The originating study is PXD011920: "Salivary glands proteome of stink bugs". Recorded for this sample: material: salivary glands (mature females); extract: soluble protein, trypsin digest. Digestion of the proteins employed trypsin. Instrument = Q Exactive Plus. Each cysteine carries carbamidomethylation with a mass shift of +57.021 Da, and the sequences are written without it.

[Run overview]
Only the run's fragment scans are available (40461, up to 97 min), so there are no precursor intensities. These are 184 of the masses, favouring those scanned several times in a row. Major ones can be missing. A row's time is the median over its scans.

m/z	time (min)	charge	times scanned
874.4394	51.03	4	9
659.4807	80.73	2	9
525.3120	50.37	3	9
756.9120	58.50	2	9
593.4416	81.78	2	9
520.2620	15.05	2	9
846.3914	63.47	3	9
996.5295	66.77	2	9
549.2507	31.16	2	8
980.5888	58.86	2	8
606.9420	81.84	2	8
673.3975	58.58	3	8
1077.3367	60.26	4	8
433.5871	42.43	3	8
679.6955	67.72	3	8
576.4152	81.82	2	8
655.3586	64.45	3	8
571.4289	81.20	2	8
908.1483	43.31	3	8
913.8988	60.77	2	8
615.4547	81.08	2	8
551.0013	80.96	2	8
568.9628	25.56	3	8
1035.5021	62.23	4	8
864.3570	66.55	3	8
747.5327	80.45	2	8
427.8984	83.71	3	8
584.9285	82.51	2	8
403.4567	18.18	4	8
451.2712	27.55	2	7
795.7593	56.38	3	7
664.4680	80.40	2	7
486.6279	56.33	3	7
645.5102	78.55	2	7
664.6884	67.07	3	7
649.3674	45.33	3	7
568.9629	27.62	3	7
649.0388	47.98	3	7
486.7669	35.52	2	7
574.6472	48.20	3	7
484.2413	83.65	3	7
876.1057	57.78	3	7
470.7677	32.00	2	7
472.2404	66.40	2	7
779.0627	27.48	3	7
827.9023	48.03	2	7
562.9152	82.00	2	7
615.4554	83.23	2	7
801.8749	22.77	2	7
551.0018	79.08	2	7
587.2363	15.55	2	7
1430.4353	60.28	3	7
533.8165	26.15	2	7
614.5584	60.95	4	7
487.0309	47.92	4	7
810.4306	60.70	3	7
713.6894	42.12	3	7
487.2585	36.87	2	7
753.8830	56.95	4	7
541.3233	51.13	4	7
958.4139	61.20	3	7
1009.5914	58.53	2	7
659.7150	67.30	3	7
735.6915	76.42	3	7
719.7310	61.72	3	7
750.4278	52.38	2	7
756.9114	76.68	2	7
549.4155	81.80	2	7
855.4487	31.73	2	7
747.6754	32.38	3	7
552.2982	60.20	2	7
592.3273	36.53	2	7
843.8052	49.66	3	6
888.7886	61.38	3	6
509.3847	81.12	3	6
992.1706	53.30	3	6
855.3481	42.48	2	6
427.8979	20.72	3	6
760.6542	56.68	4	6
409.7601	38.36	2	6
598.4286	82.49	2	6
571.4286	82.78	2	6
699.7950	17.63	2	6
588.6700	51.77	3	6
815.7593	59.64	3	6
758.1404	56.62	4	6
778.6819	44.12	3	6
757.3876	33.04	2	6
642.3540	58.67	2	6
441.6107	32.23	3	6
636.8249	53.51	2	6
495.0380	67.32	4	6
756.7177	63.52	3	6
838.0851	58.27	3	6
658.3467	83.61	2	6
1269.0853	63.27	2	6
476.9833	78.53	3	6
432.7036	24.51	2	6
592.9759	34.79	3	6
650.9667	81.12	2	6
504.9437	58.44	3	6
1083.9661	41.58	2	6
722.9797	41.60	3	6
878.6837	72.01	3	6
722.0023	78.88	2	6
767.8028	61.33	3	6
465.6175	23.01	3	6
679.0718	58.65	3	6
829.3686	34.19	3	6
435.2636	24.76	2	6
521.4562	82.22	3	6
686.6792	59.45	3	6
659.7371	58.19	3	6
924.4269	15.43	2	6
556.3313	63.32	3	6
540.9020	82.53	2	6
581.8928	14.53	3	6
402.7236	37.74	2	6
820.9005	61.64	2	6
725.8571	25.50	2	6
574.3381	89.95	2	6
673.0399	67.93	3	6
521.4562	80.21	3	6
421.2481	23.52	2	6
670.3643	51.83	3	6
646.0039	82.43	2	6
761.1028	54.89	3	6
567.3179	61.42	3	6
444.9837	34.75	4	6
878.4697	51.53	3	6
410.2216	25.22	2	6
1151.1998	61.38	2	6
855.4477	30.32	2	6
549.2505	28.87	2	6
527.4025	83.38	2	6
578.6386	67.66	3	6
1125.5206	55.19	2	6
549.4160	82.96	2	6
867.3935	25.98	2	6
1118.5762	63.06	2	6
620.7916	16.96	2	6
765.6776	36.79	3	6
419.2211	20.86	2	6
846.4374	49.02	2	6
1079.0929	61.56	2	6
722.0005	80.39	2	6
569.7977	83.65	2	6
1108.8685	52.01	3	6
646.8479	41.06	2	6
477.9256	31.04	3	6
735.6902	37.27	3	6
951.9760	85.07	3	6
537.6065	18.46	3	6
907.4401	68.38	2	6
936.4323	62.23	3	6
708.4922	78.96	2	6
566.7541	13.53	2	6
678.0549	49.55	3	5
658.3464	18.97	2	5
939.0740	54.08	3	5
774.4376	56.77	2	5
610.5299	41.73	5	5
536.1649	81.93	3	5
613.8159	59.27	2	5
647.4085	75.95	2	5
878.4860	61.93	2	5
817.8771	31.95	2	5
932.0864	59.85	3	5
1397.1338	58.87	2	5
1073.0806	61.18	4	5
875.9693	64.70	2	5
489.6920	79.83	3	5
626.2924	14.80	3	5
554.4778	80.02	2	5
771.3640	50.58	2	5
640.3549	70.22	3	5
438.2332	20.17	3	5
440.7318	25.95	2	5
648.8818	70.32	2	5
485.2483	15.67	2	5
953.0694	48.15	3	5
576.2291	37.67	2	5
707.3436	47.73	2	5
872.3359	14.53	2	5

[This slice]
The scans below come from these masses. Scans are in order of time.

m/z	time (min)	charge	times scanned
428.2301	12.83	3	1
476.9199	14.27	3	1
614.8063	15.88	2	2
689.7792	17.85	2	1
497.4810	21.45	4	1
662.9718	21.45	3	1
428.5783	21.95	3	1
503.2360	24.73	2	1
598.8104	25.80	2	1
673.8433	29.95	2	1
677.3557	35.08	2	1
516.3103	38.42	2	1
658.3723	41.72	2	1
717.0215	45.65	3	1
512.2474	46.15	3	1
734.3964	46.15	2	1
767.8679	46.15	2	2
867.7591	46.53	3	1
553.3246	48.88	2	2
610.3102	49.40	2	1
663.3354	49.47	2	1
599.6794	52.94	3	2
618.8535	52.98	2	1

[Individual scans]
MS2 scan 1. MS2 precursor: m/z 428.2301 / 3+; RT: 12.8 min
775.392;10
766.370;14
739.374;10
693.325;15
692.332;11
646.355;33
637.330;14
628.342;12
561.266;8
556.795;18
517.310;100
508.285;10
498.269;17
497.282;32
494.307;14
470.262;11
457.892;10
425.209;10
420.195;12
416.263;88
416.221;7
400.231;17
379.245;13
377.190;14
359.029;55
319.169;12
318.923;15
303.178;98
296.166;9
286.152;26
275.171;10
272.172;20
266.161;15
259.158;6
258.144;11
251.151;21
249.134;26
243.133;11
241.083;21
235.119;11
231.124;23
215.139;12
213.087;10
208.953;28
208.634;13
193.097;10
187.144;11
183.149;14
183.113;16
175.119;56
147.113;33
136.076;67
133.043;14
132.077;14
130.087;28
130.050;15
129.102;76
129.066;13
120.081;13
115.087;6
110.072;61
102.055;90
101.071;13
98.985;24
What it could be:
1. KHLEEETLQR [confident, 99%]
Peak identities: y1 at 175.12, y2 at 303.18, y3 at 416.26, y3 2+ at 208.63, y4 at 517.31, y4 2+ at 259.16, y5 at 646.36, y6 at 775.39, b2 at 266.16, b3 at 379.25, b4 at 508.29, b5 at 637.33, b5 2+ at 319.17, b6 at 766.37, y2-NH3 at 286.15, y5-H2O at 628.34, b2-NH3 at 249.13, b7-H2O 2+ at 425.21, internal TL-CO at 187.14, internal TL at 215.14, internal LE at 243.13, internal HL at 251.15, immonium Q at 101.07, immonium E at 102.06, immonium H at 110.07

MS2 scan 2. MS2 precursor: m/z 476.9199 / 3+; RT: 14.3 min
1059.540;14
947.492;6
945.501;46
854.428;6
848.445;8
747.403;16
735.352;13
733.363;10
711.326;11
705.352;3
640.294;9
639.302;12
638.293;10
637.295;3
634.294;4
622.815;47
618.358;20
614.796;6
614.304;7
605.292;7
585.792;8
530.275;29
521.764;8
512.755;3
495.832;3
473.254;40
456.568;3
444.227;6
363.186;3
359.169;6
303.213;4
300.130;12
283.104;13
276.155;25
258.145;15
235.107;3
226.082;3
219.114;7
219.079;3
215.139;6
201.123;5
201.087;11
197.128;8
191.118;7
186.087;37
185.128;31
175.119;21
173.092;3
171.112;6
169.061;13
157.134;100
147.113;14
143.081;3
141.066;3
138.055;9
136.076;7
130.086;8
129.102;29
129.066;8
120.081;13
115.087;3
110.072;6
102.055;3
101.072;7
What it could be:
1. ALGQNPTESEVKR [confident, 99%]
Peak identities: y1 at 175.12, y2 at 303.21, y5 at 618.36, y6 at 747.40, y7 at 848.45, y8 at 945.50, y8 2+ at 473.25, y9 at 1059.54, y9 2+ at 530.28, y11 2+ at 622.82, b2 at 185.13, y9-NH3 2+ at 521.76, y10-NH3 2+ at 585.79, y11-NH3 2+ at 614.30, a2 at 157.13, internal LG at 171.11, internal GQ at 186.09, internal GQN at 300.13, immonium Q at 101.07, immonium E at 102.06

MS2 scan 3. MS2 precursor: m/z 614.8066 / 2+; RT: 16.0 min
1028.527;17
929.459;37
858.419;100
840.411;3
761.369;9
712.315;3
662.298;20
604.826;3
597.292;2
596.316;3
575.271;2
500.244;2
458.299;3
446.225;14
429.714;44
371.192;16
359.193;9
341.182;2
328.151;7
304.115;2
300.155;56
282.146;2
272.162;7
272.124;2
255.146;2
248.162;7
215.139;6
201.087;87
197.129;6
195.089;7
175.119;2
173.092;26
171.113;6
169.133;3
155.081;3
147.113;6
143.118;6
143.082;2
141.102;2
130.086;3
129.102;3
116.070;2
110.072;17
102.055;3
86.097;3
What it could be:
1. AEVAPVSESPDK [confident, 99%]
Peak identities: y1 at 147.11, y3 at 359.19, y4 at 446.23, y5 at 575.27, y6 at 662.30, y7 at 761.37, y8 at 858.42, y8 2+ at 429.71, y9 at 929.46, y10 at 1028.53, b2 at 201.09, b3 at 300.16, b4 at 371.19, y1-H2O at 129.10, y1-NH3 at 130.09, y3-H2O at 341.18, y8-H2O at 840.41, b3-H2O at 282.15, a2 at 173.09, a3 at 272.16, internal VA-CO at 143.12, internal PV-CO at 169.13, internal VA at 171.11, internal PV at 197.13, internal SES at 304.12, internal PVSESP at 597.29, immonium E at 102.06

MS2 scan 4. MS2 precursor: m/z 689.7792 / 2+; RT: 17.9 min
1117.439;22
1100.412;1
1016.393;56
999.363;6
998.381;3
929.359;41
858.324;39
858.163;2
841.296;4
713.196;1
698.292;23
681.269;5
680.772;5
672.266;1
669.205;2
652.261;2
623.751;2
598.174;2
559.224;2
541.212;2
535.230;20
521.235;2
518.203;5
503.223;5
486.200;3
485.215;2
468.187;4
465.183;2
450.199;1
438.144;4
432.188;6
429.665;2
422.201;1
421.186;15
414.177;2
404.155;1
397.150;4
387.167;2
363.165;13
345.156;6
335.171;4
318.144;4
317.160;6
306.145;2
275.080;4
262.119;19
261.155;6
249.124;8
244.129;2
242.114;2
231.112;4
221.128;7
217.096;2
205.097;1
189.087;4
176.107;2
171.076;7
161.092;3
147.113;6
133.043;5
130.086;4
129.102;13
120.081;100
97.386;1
What it could be:
1. GGFTSACYNCNK [confident, 99%]
Peak identities: y1 at 147.11, y2 at 261.16, y3 at 421.19, y4 at 535.23, y5 at 698.29, y6 at 858.32, y6 2+ at 429.67, y7 at 929.36, y7 2+ at 465.18, y8 at 1016.39, y9 at 1117.44, y9 2+ at 559.22, b3 at 262.12, b4 at 363.17, b5 at 450.20, b6 at 521.24, b7 at 681.27, y1-H2O at 129.10, y1-NH3 at 130.09, y2-NH3 at 244.13, y4-NH3 at 518.20, y6-NH3 at 841.30, y8-H2O at 998.38, y8-NH3 at 999.36, y10-H2O 2+ at 623.75, y11-H2O 2+ at 652.26, b4-H2O at 345.16, b5-H2O at 432.19, b6-H2O at 503.22, a4 at 335.17, a5 at 422.20, parent-H2O 2+ at 680.77, internal TS-CO at 161.09, internal TS-H2O at 171.08, internal TS at 189.09, internal GF at 205.10, internal FT-CO at 221.13, internal FT-H2O at 231.11, internal FT at 249.12, internal NC at 275.08, internal GFT at 306.15, internal CYN at 438.14, internal CYNC at 598.17, immonium F at 120.08, immonium C(cam) at 133.04

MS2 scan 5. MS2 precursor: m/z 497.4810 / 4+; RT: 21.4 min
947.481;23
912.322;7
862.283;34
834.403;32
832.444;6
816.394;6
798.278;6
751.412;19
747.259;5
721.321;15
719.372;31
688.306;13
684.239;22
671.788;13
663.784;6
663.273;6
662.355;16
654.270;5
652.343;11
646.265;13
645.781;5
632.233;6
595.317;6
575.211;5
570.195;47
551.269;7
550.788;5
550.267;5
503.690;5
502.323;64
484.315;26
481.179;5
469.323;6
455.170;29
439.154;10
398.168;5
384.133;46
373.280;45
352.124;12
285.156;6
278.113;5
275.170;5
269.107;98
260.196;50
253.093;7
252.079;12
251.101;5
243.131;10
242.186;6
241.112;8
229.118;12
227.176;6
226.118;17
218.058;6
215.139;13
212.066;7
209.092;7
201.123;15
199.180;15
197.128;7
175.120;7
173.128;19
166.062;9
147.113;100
What it could be:
1. MHDADNNNKLDGCELIK [confident, 99%]
Peak identities: y1 at 147.11, y2 at 260.20, y3 at 373.28, y4 at 502.32, y5 at 662.36, y6 at 719.37, y7 at 834.40, y8 at 947.48, y10 2+ at 595.32, y11 2+ at 652.34, b2 at 269.11, b3 at 384.13, b4 at 455.17, b5 at 570.20, b6 at 684.24, b7 at 798.28, b8 at 912.32, b12 2+ at 663.27, y2-H2O at 242.19, y4-H2O at 484.32, y7-H2O at 816.39, b12-H2O 2+ at 654.27, a2 at 241.11, internal LI-CO at 199.18, internal LD-CO at 201.12, internal EL-CO at 215.14, internal GC at 218.06, internal LI at 227.18, internal LD at 229.12, internal EL at 243.13, internal HD at 253.09, internal HDAD at 439.15

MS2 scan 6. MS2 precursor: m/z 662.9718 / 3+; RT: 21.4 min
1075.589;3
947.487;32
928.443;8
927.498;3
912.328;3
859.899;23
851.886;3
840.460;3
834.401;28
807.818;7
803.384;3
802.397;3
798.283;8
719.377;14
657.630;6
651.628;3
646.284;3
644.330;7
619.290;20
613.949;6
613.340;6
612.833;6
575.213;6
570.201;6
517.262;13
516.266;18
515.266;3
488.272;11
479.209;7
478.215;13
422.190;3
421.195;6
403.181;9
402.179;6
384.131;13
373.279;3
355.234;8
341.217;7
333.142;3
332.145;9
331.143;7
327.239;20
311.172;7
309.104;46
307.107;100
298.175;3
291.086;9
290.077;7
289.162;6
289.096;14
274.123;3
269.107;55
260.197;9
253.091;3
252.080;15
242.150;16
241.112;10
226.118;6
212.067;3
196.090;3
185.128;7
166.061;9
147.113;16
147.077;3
Same neutral mass as scan 5, at another charge and at about the same time. Recurring here: scan 5's b7, b8, y1, y2, y3, y6, y7 and y8.
What it could be:
1. MHDADNNNKLDGCELIK [confident, 99%]
Peak identities: y1 at 147.11, y2 at 260.20, y3 at 373.28, y6 at 719.38, y7 at 834.40, y8 at 947.49, y9 at 1075.59, y14 2+ at 802.40, y15 2+ at 859.90, y16 2+ at 928.44, y16 3+ at 619.29, b2 at 269.11, b3 at 384.13, b5 at 570.20, b7 at 798.28, b8 at 912.33, b14 2+ at 807.82, a2 at 241.11

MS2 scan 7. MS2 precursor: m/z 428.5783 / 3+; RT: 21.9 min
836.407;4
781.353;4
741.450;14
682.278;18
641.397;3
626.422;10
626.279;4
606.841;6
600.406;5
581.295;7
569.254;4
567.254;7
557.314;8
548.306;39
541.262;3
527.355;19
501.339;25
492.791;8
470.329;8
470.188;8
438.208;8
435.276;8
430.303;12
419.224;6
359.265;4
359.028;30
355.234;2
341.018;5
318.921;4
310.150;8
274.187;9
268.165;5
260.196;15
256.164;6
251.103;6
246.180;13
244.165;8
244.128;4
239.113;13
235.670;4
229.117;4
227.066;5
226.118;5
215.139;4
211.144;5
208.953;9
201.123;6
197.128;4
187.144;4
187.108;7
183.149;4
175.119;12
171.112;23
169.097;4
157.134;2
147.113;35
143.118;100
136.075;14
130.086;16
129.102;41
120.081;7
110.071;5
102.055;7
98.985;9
What it could be:
1. AVEDKDVGPLIK [confident, 99%]
Peak identities: y1 at 147.11, y2 at 260.20, y3 2+ at 187.14, y4 at 470.33, y4 2+ at 235.67, y5 at 527.36, y6 at 626.42, y7 at 741.45, y8 2+ at 435.28, y9 2+ at 492.79, y10 2+ at 557.31, y11 2+ at 606.84, b2 at 171.11, y1-H2O at 129.10, y1-NH3 at 130.09, y10-H2O 2+ at 548.31, a2 at 143.12, internal PL-CO at 183.15, internal VE-CO at 201.12, internal PL at 211.14, internal VE at 229.12, internal DK at 244.13, internal GPL at 268.17, immonium E at 102.06

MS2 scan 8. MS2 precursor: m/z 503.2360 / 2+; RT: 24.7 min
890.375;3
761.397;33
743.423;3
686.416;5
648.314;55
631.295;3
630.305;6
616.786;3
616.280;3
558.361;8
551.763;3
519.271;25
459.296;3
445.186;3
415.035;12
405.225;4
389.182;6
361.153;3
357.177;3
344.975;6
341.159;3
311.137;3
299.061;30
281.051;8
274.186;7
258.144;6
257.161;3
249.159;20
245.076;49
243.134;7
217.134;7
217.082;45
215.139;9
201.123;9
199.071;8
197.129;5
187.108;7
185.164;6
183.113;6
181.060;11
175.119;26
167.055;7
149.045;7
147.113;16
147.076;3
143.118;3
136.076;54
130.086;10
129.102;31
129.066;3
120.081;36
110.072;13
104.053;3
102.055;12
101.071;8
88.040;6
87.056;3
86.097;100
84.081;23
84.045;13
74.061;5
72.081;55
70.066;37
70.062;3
What it could be:
1. DEIENMVR [confident, 99%]
Peak identities: y1 at 175.12, y2 at 274.19, y3 at 405.23, y4 at 519.27, y5 at 648.31, y6 at 761.40, b2 at 245.08, y2-NH3 at 257.16, y5-H2O at 630.31, a1 at 88.04, a2 at 217.08, internal EI-CO at 215.14, internal EI at 243.13, internal IEN at 357.18, immonium V at 72.08, immonium E-H2O at 84.05, immonium L/I at 86.10, immonium N at 87.06, immonium E at 102.06, immonium M at 104.05

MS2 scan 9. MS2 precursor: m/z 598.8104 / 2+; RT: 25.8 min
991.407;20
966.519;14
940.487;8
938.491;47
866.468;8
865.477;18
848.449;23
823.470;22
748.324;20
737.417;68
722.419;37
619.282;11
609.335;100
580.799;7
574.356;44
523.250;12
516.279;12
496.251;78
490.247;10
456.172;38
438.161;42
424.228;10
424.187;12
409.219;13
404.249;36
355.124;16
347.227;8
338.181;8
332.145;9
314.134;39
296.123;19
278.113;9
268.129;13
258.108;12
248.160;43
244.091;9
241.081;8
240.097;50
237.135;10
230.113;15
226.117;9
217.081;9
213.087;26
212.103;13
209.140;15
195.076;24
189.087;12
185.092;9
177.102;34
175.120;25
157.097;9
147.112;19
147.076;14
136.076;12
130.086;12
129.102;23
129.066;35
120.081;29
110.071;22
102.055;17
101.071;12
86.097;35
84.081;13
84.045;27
What it could be:
1. (+42.01)-STTQYGIGVTK [confident, 99%]
Peak identities: y1 at 147.11, y2 at 248.16, y3 at 347.23, y4 at 404.25, y6 at 574.36, y7 at 737.42, y8 at 865.48, y9 at 966.52, b3 at 332.15, y1-H2O at 129.10, y1-NH3 at 130.09, y8-NH3 at 848.45, b2-H2O at 213.09, b3-H2O at 314.13, a1 at 102.06, immonium Q-NH3 at 84.05, immonium K-NH3 at 84.08, immonium L/I at 86.10, immonium Q at 101.07, immonium Y at 136.08

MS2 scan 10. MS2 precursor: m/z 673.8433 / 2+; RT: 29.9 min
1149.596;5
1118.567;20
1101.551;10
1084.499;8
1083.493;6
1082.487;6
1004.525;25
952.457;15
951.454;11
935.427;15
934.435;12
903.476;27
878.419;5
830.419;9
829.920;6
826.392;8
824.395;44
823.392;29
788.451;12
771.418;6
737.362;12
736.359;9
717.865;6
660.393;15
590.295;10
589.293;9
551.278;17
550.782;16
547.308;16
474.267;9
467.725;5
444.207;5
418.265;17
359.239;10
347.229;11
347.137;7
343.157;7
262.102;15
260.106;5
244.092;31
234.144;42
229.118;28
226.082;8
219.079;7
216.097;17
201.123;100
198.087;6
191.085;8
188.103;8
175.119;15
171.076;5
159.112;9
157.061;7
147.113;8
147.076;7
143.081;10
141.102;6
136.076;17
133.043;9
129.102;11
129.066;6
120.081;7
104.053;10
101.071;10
What it could be:
1. DLNTDQLEAISK [confident, 99%]
Peak identities: y1 at 147.11, y2 at 234.14, y3 at 347.23, y4 at 418.27, y5 at 547.31, y6 at 660.39, y7 at 788.45, y8 at 903.48, y9 at 1004.53, y10 at 1118.57, b2 at 229.12, b3 at 343.16, b4 at 444.21, y1-H2O at 129.10, y7-NH3 at 771.42, y10-NH3 at 1101.55, y10-H2O 2+ at 550.78, y10-NH3 2+ at 551.28, a2 at 201.12, internal NT-CO at 188.10, internal NT-H2O at 198.09, internal NT at 216.10, internal DQ at 244.09, immonium Q at 101.07
Probably mixed in: SSSMQSFDDALR, charge 2, m/z 672.30; its peaks: y1 at 175.12, b3 at 262.10, y3 at 359.24, y4 at 474.27, y5 at 589.29, y6 at 736.36, y7 at 823.39, y8 at 951.45, y9 at 1082.49

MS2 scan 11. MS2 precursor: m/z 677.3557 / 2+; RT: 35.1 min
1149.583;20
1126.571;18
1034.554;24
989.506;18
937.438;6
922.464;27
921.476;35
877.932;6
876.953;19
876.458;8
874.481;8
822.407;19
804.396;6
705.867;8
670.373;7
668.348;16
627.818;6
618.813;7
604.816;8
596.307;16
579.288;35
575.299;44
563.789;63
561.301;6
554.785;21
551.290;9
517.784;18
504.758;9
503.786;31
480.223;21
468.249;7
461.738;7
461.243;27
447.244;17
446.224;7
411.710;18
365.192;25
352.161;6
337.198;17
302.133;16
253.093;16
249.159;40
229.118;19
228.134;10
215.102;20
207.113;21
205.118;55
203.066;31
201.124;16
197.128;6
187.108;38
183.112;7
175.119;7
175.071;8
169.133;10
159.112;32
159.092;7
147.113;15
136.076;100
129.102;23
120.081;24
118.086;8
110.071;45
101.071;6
What it could be: no reliable match

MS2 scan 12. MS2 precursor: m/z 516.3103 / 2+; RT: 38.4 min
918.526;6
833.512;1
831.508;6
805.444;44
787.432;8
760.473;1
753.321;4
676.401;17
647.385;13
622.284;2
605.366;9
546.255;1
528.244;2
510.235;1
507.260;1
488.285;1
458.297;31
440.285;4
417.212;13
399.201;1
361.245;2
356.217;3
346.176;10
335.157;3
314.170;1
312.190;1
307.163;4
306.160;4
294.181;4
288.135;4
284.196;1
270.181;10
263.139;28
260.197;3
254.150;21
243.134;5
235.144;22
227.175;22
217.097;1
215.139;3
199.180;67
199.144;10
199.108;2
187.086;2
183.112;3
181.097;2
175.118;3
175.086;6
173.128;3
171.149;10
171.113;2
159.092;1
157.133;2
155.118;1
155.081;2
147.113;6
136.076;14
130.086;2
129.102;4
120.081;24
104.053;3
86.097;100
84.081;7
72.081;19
What it could be:
1. LLEAFPTIK [confident, 99%]
Peak identities: y1 at 147.11, y2 at 260.20, y3 at 361.25, y4 at 458.30, y5 at 605.37, y6 at 676.40, y7 at 805.44, y8 at 918.53, b2 at 227.18, b3 at 356.22, y1-H2O at 129.10, y1-NH3 at 130.09, y4-H2O at 440.29, y5-H2O 2+ at 294.18, y7-H2O at 787.43, a2 at 199.18, internal PT-CO at 171.11, internal PT-H2O at 181.10, internal PT at 199.11, internal TI at 215.14, internal LE at 243.13, internal PTI at 312.19, internal LEA at 314.17, internal FPT at 346.18, internal AFPT at 417.21, immonium K-NH3 at 84.08, immonium L/I at 86.10, immonium F at 120.08

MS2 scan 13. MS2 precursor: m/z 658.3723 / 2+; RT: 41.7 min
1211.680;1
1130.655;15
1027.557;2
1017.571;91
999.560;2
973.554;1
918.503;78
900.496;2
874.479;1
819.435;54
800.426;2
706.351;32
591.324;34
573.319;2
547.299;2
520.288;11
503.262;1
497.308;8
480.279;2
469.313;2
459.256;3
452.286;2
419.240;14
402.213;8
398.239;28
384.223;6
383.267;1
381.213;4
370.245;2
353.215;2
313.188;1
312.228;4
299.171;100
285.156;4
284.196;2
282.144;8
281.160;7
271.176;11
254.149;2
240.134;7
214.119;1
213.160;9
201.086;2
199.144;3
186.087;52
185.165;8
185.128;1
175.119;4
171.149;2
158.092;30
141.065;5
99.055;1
What it could be:
1. NAIVVIDATPFR [confident, 99%]
Peak identities: y1 at 175.12, y3 at 419.24, y4 at 520.29, y5 at 591.32, y6 at 706.35, y7 at 819.44, y8 at 918.50, y9 at 1017.57, y10 at 1130.66, b2 at 186.09, b3 at 299.17, b4 at 398.24, b5 at 497.31, y3-NH3 at 402.21, y4-NH3 at 503.26, y5-H2O at 573.32, y8-H2O at 900.50, y9-H2O at 999.56, b3-H2O at 281.16, b3-NH3 at 282.14, b4-NH3 at 381.21, b5-NH3 at 480.28, a2 at 158.09, a3 at 271.18, a4 at 370.25, a5 at 469.31, internal VV-CO at 171.15, internal AI at 185.13, internal IV-CO at 185.17, internal VV at 199.14, internal IV at 213.16, internal AIV at 284.20, internal IVV at 312.23, internal AIVV at 383.27

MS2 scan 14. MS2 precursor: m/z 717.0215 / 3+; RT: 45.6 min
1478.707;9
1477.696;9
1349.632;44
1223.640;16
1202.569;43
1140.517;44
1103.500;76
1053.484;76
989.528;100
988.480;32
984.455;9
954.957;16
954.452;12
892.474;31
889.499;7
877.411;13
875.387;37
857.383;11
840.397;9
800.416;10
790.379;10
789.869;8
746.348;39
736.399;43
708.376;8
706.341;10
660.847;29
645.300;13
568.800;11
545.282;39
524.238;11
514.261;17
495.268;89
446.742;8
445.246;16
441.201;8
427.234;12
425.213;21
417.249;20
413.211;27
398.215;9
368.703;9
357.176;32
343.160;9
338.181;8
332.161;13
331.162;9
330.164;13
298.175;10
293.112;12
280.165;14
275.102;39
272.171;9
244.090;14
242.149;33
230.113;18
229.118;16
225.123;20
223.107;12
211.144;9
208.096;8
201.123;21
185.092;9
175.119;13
What it could be:
1. IQDLTTQFVDLETMTHEK [confident, 99%]
Peak identities: y3 at 413.21, y4 at 514.26, y5 at 645.30, y6 at 746.35, y7 at 875.39, y8 at 988.48, y9 at 1103.50, y10 at 1202.57, y11 at 1349.63, y12 at 1477.70, y13 2+ at 789.87, y14 2+ at 840.40, y16 2+ at 954.45, b2 at 242.15, b3 at 357.18, b7 at 800.42, y7-H2O at 857.38, b2-NH3 at 225.12, internal DLT at 330.16, internal TTQ at 331.16, y16 2+ isotope at 954.96, y12 isotope at 1478.71

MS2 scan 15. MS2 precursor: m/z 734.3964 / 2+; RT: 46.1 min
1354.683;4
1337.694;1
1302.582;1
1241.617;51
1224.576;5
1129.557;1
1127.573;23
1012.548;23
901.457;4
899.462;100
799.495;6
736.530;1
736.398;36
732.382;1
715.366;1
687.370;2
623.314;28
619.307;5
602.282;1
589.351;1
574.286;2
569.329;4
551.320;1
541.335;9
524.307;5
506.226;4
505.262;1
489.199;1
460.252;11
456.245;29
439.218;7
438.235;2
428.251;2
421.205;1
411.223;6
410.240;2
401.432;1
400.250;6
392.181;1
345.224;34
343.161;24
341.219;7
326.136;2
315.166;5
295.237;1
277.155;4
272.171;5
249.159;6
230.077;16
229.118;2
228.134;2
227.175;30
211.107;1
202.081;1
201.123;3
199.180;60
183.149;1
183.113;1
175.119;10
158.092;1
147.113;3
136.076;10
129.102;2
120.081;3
What it could be:
1. LLNDIYLYDGLR [confident, 99%]
Peak identities: y1 at 175.12, y3 at 345.22, y4 at 460.25, y5 at 623.31, y6 at 736.40, y7 at 899.46, y8 at 1012.55, y9 at 1127.57, y10 at 1241.62, b2 at 227.18, b3 at 341.22, b4 at 456.25, b5 at 569.33, y1-NH3 at 158.09, b4-H2O at 438.24, b4-NH3 at 439.22, b5-H2O at 551.32, b6-NH3 at 715.37, a2 at 199.18, a4 at 428.25, a5 at 541.34, internal DI-CO at 201.12, internal ND-CO at 202.08, internal LN at 228.13, internal DI at 229.12, internal ND at 230.08, internal IY-CO at 249.16, internal IY at 277.16, internal LND at 343.16, internal DIY at 392.18, internal DIYL at 505.26, internal NDIY at 506.23, immonium Y at 136.08

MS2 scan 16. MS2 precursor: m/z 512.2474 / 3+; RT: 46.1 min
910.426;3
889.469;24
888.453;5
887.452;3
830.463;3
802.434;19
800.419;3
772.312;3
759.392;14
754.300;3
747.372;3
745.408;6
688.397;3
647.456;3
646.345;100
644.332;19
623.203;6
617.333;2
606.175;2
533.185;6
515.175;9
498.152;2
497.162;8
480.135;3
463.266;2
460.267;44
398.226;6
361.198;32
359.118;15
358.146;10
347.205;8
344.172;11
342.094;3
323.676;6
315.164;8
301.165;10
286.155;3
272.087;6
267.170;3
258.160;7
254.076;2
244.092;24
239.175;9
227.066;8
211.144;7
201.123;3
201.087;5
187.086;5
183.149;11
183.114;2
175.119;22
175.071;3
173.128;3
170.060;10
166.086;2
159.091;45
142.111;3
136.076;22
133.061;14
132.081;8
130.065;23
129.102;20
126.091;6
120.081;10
What it could be:
1. DQDSSISGVWVWR [confident, 99%]
Peak identities: y1 at 175.12, y2 at 361.20, y3 at 460.27, y4 at 646.35, y4 2+ at 323.68, y5 at 745.41, y6 at 802.43, y7 at 889.47, b2 at 244.09, b3 at 359.12, b5 at 533.19, y2-NH3 at 344.17, y4-NH3 2+ at 315.16, b2-NH3 at 227.07, b3-NH3 at 342.09, b5-H2O at 515.18, b8-H2O at 772.31, internal SI-CO at 173.13, internal SS at 175.07, internal SI-H2O at 183.11, internal SI at 201.12, internal VW-CO at 258.16, internal VW at 286.16, immonium W at 159.09

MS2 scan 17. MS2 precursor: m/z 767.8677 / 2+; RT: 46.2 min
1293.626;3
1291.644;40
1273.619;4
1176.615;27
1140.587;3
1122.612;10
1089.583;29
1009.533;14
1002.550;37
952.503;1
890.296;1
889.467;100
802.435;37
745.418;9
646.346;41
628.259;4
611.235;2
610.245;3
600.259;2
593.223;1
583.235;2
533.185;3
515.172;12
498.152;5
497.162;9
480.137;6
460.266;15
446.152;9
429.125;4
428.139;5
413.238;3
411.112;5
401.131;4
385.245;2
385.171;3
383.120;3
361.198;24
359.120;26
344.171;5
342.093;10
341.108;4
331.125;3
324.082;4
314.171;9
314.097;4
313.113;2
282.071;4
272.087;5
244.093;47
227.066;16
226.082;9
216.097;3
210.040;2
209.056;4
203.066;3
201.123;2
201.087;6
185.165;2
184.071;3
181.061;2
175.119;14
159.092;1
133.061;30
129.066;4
The same neutral mass as scan 16, in a different charge state and at about the same time. Recurring here: that scan's b5, y1, y2, y3, y4, y5, y6 and y7.
What it could be:
1. DQDSSISGVWVWR [confident, 99%]
Peak identities: y1 at 175.12, y2 at 361.20, y3 at 460.27, y4 at 646.35, y5 at 745.42, y6 at 802.44, y7 at 889.47, y8 at 1002.55, y9 at 1089.58, y10 at 1176.62, y11 at 1291.64, b2 at 244.09, b3 at 359.12, b4 at 446.15, b5 at 533.19, y2-NH3 at 344.17, b2-H2O at 226.08, b2-NH3 at 227.07, b3-H2O at 341.11, b3-NH3 at 342.09, b4-H2O at 428.14, b4-NH3 at 429.13, b5-H2O at 515.17, b6-H2O at 628.26, a2 at 216.10, a3 at 331.13, internal SI at 201.12, internal DS at 203.07, immonium W at 159.09

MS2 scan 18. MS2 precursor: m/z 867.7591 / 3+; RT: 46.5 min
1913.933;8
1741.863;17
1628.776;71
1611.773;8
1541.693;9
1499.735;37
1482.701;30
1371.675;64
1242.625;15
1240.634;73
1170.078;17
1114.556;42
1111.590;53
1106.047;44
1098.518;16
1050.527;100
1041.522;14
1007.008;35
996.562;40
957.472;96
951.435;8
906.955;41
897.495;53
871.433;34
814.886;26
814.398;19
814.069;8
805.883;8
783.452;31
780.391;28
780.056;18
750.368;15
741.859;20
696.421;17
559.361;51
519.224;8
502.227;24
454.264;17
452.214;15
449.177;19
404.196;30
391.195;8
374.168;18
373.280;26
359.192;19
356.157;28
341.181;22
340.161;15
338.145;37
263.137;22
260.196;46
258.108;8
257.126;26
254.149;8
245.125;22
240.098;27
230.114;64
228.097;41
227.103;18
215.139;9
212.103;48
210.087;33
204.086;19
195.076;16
What it could be:
1. GSTQQSVTAIEQMEDVNSHWIIK [confident, 99%]
Peak identities: y2 at 260.20, y3 at 373.28, y4 at 559.36, y5 at 696.42, y6 at 783.45, y7 at 897.50, y8 at 996.56, y9 at 1111.59, y10 at 1240.63, y11 at 1371.68, y12 at 1499.74, y12 2+ at 750.37, y13 at 1628.78, y13 2+ at 814.89, y14 at 1741.86, y14 2+ at 871.43, y15 2+ at 906.96, y16 at 1913.93, y16 2+ at 957.47, y17 2+ at 1007.01, y18 2+ at 1050.53, y19 2+ at 1114.56, b4 at 374.17, b5 at 502.23, y12-NH3 at 1482.70, y12-NH3 2+ at 741.86, y13-H2O 2+ at 805.88, y18-H2O 2+ at 1041.52, y19-NH3 2+ at 1106.05, y20-NH3 2+ at 1170.08, b3-H2O at 228.10, b4-H2O at 356.16, internal TQ-H2O at 212.10, internal TQ at 230.11, internal EQ-H2O at 240.10, internal QQ at 257.13, internal EQ at 258.11, internal SVTA at 359.19

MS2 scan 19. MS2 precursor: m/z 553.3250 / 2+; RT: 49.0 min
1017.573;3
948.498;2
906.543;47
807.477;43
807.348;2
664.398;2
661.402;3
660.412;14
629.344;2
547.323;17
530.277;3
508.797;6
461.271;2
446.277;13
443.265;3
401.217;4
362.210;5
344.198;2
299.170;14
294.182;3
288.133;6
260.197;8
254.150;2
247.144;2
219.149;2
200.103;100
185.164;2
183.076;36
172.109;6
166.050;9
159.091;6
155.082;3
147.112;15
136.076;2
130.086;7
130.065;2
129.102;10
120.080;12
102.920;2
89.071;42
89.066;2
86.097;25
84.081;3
What it could be:
1. AQVFLTWLK [confident, 99%]
Peak identities: y1 at 147.11, y2 at 260.20, y3 at 446.28, y4 at 547.32, y5 at 660.41, y6 at 807.48, y7 at 906.54, b2 at 200.10, b3 at 299.17, y1-H2O at 129.10, y1-NH3 at 130.09, y8-NH3 at 1017.57, y8-H2O 2+ at 508.80, b2-NH3 at 183.08, a2 at 172.11, internal VF-CO at 219.15, internal VF at 247.14, internal TW at 288.13, internal FLT-H2O at 344.20, internal FLT at 362.21, internal LTW at 401.22, immonium K-NH3 at 84.08, immonium L/I at 86.10, immonium F at 120.08, immonium W at 159.09

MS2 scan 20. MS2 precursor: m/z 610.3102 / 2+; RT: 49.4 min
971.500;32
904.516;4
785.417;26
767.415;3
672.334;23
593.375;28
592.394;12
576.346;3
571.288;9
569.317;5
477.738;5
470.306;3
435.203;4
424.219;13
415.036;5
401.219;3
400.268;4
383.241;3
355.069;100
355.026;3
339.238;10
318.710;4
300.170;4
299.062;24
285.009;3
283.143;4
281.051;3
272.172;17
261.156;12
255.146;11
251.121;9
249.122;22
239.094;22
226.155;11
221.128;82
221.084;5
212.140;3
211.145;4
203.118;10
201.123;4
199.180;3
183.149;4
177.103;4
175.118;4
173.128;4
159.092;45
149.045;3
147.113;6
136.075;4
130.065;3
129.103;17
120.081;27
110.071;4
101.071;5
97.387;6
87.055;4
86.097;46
What it could be:
1. TFWITFYNK [confident, 99%]
Peak identities: y1 at 147.11, y2 at 261.16, y3 at 424.22, y4 at 571.29, y5 at 672.33, y6 at 785.42, y7 at 971.50, b2 at 249.12, b3 at 435.20, y1-H2O at 129.10, y6-H2O at 767.42, y7-NH3 2+ at 477.74, a2 at 221.13, internal WI at 300.17, internal WIT at 401.22, immonium L/I at 86.10, immonium N at 87.06, immonium F at 120.08, immonium Y at 136.08, immonium W at 159.09

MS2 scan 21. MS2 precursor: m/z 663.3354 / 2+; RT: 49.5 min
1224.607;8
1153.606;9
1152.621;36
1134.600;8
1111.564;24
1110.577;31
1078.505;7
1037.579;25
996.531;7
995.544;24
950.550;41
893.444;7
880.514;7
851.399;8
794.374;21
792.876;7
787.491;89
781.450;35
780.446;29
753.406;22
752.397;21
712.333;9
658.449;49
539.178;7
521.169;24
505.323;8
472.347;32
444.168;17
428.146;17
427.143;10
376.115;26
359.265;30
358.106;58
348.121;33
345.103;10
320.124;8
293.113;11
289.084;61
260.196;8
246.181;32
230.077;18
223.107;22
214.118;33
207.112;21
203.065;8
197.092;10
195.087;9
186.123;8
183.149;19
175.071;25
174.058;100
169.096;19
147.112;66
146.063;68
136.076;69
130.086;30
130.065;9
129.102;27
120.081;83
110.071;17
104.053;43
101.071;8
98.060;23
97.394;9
What it could be:
1. (+42.01)-MDSYESVLLVK [confident, 99%]
Peak identities: y1 at 147.11, y2 at 246.18, y3 at 359.27, y4 at 472.35, y6 at 658.45, y7 at 787.49, y8 at 950.55, y9 at 1037.58, y10 at 1152.62, b1 at 174.06, b2 at 289.08, b3 at 376.12, b4 at 539.18, y1-H2O at 129.10, y1-NH3 at 130.09, y10-H2O at 1134.60, b3-H2O at 358.11, b4-H2O at 521.17, a1 at 146.06, a3 at 348.12, internal DS-CO at 175.07, internal DS at 203.07, internal YE at 293.11, immonium M at 104.05, immonium Y at 136.08

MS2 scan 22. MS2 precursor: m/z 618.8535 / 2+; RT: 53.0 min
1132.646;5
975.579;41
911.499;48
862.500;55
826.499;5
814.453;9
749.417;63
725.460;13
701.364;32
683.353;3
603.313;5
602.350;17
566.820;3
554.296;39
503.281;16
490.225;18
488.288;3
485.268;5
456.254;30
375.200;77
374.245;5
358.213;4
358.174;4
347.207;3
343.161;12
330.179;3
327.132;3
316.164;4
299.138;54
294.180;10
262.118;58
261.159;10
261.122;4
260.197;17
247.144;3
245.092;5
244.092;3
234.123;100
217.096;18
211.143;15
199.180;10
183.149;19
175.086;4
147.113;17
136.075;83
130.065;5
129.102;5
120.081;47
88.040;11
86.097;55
What it could be:
1. NFLIFVQDIK [confident, 99%]
Peak identities: y1 at 147.11, y2 at 260.20, y4 at 503.28, y5 at 602.35, y6 at 749.42, y7 at 862.50, y8 at 975.58, b2 at 262.12, b3 at 375.20, b4 at 488.29, y1-H2O at 129.10, y4-H2O at 485.27, b2-NH3 at 245.09, b3-NH3 at 358.17, a2 at 234.12, a3 at 347.21, internal QD at 244.09, internal FV at 247.14, internal FL at 261.16, internal VQD at 343.16, internal FLI at 374.25, internal FVQD at 490.23, immonium L/I at 86.10, immonium D at 88.04, immonium F at 120.08

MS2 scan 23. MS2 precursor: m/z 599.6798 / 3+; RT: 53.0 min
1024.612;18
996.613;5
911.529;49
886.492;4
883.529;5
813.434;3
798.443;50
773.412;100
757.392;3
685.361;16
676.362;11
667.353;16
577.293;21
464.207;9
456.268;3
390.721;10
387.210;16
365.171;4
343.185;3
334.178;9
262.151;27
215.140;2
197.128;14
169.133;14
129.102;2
What it could be:
1. RQDAITLLLPVLSDSR [confident, 99%]
Peak identities: y2 at 262.15, y4 at 464.21, y5 at 577.29, y6 at 676.36, y7 at 773.41, y7 2+ at 387.21, y8 at 886.49, b6 at 685.36, b6 2+ at 343.19, b7 at 798.44, b8 at 911.53, b8 2+ at 456.27, b9 at 1024.61, b6-H2O at 667.35, b6-H2O 2+ at 334.18, b7-H2O 2+ at 390.72, a8 at 883.53, a9 at 996.61, internal PV-CO at 169.13, internal PV at 197.13, internal IT at 215.14

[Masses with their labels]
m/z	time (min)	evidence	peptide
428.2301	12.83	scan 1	KHLEEETLQR
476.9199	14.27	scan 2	ALGQNPTESEVKR
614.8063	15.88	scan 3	AEVAPVSESPDK
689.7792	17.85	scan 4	GGFTSACYNCNK
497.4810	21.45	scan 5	MHDADNNNKLDGCELIK
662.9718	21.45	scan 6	MHDADNNNKLDGCELIK
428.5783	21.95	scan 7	AVEDKDVGPLIK
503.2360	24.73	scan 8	DEIENMVR
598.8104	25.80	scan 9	(+42.01)-STTQYGIGVTK
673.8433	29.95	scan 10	DLNTDQLEAISK
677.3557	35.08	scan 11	not assigned
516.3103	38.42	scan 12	LLEAFPTIK
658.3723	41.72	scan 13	NAIVVIDATPFR
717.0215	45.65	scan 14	IQDLTTQFVDLETMTHEK
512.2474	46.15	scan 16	DQDSSISGVWVWR
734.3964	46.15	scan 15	LLNDIYLYDGLR
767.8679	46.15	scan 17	DQDSSISGVWVWR
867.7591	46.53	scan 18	GSTQQSVTAIEQMEDVNSHWIIK
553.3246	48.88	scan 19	AQVFLTWLK
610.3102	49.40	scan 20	TFWITFYNK
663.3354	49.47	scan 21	(+42.01)-MDSYESVLLVK
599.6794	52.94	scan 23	RQDAITLLLPVLSDSR
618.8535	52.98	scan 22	NFLIFVQDIK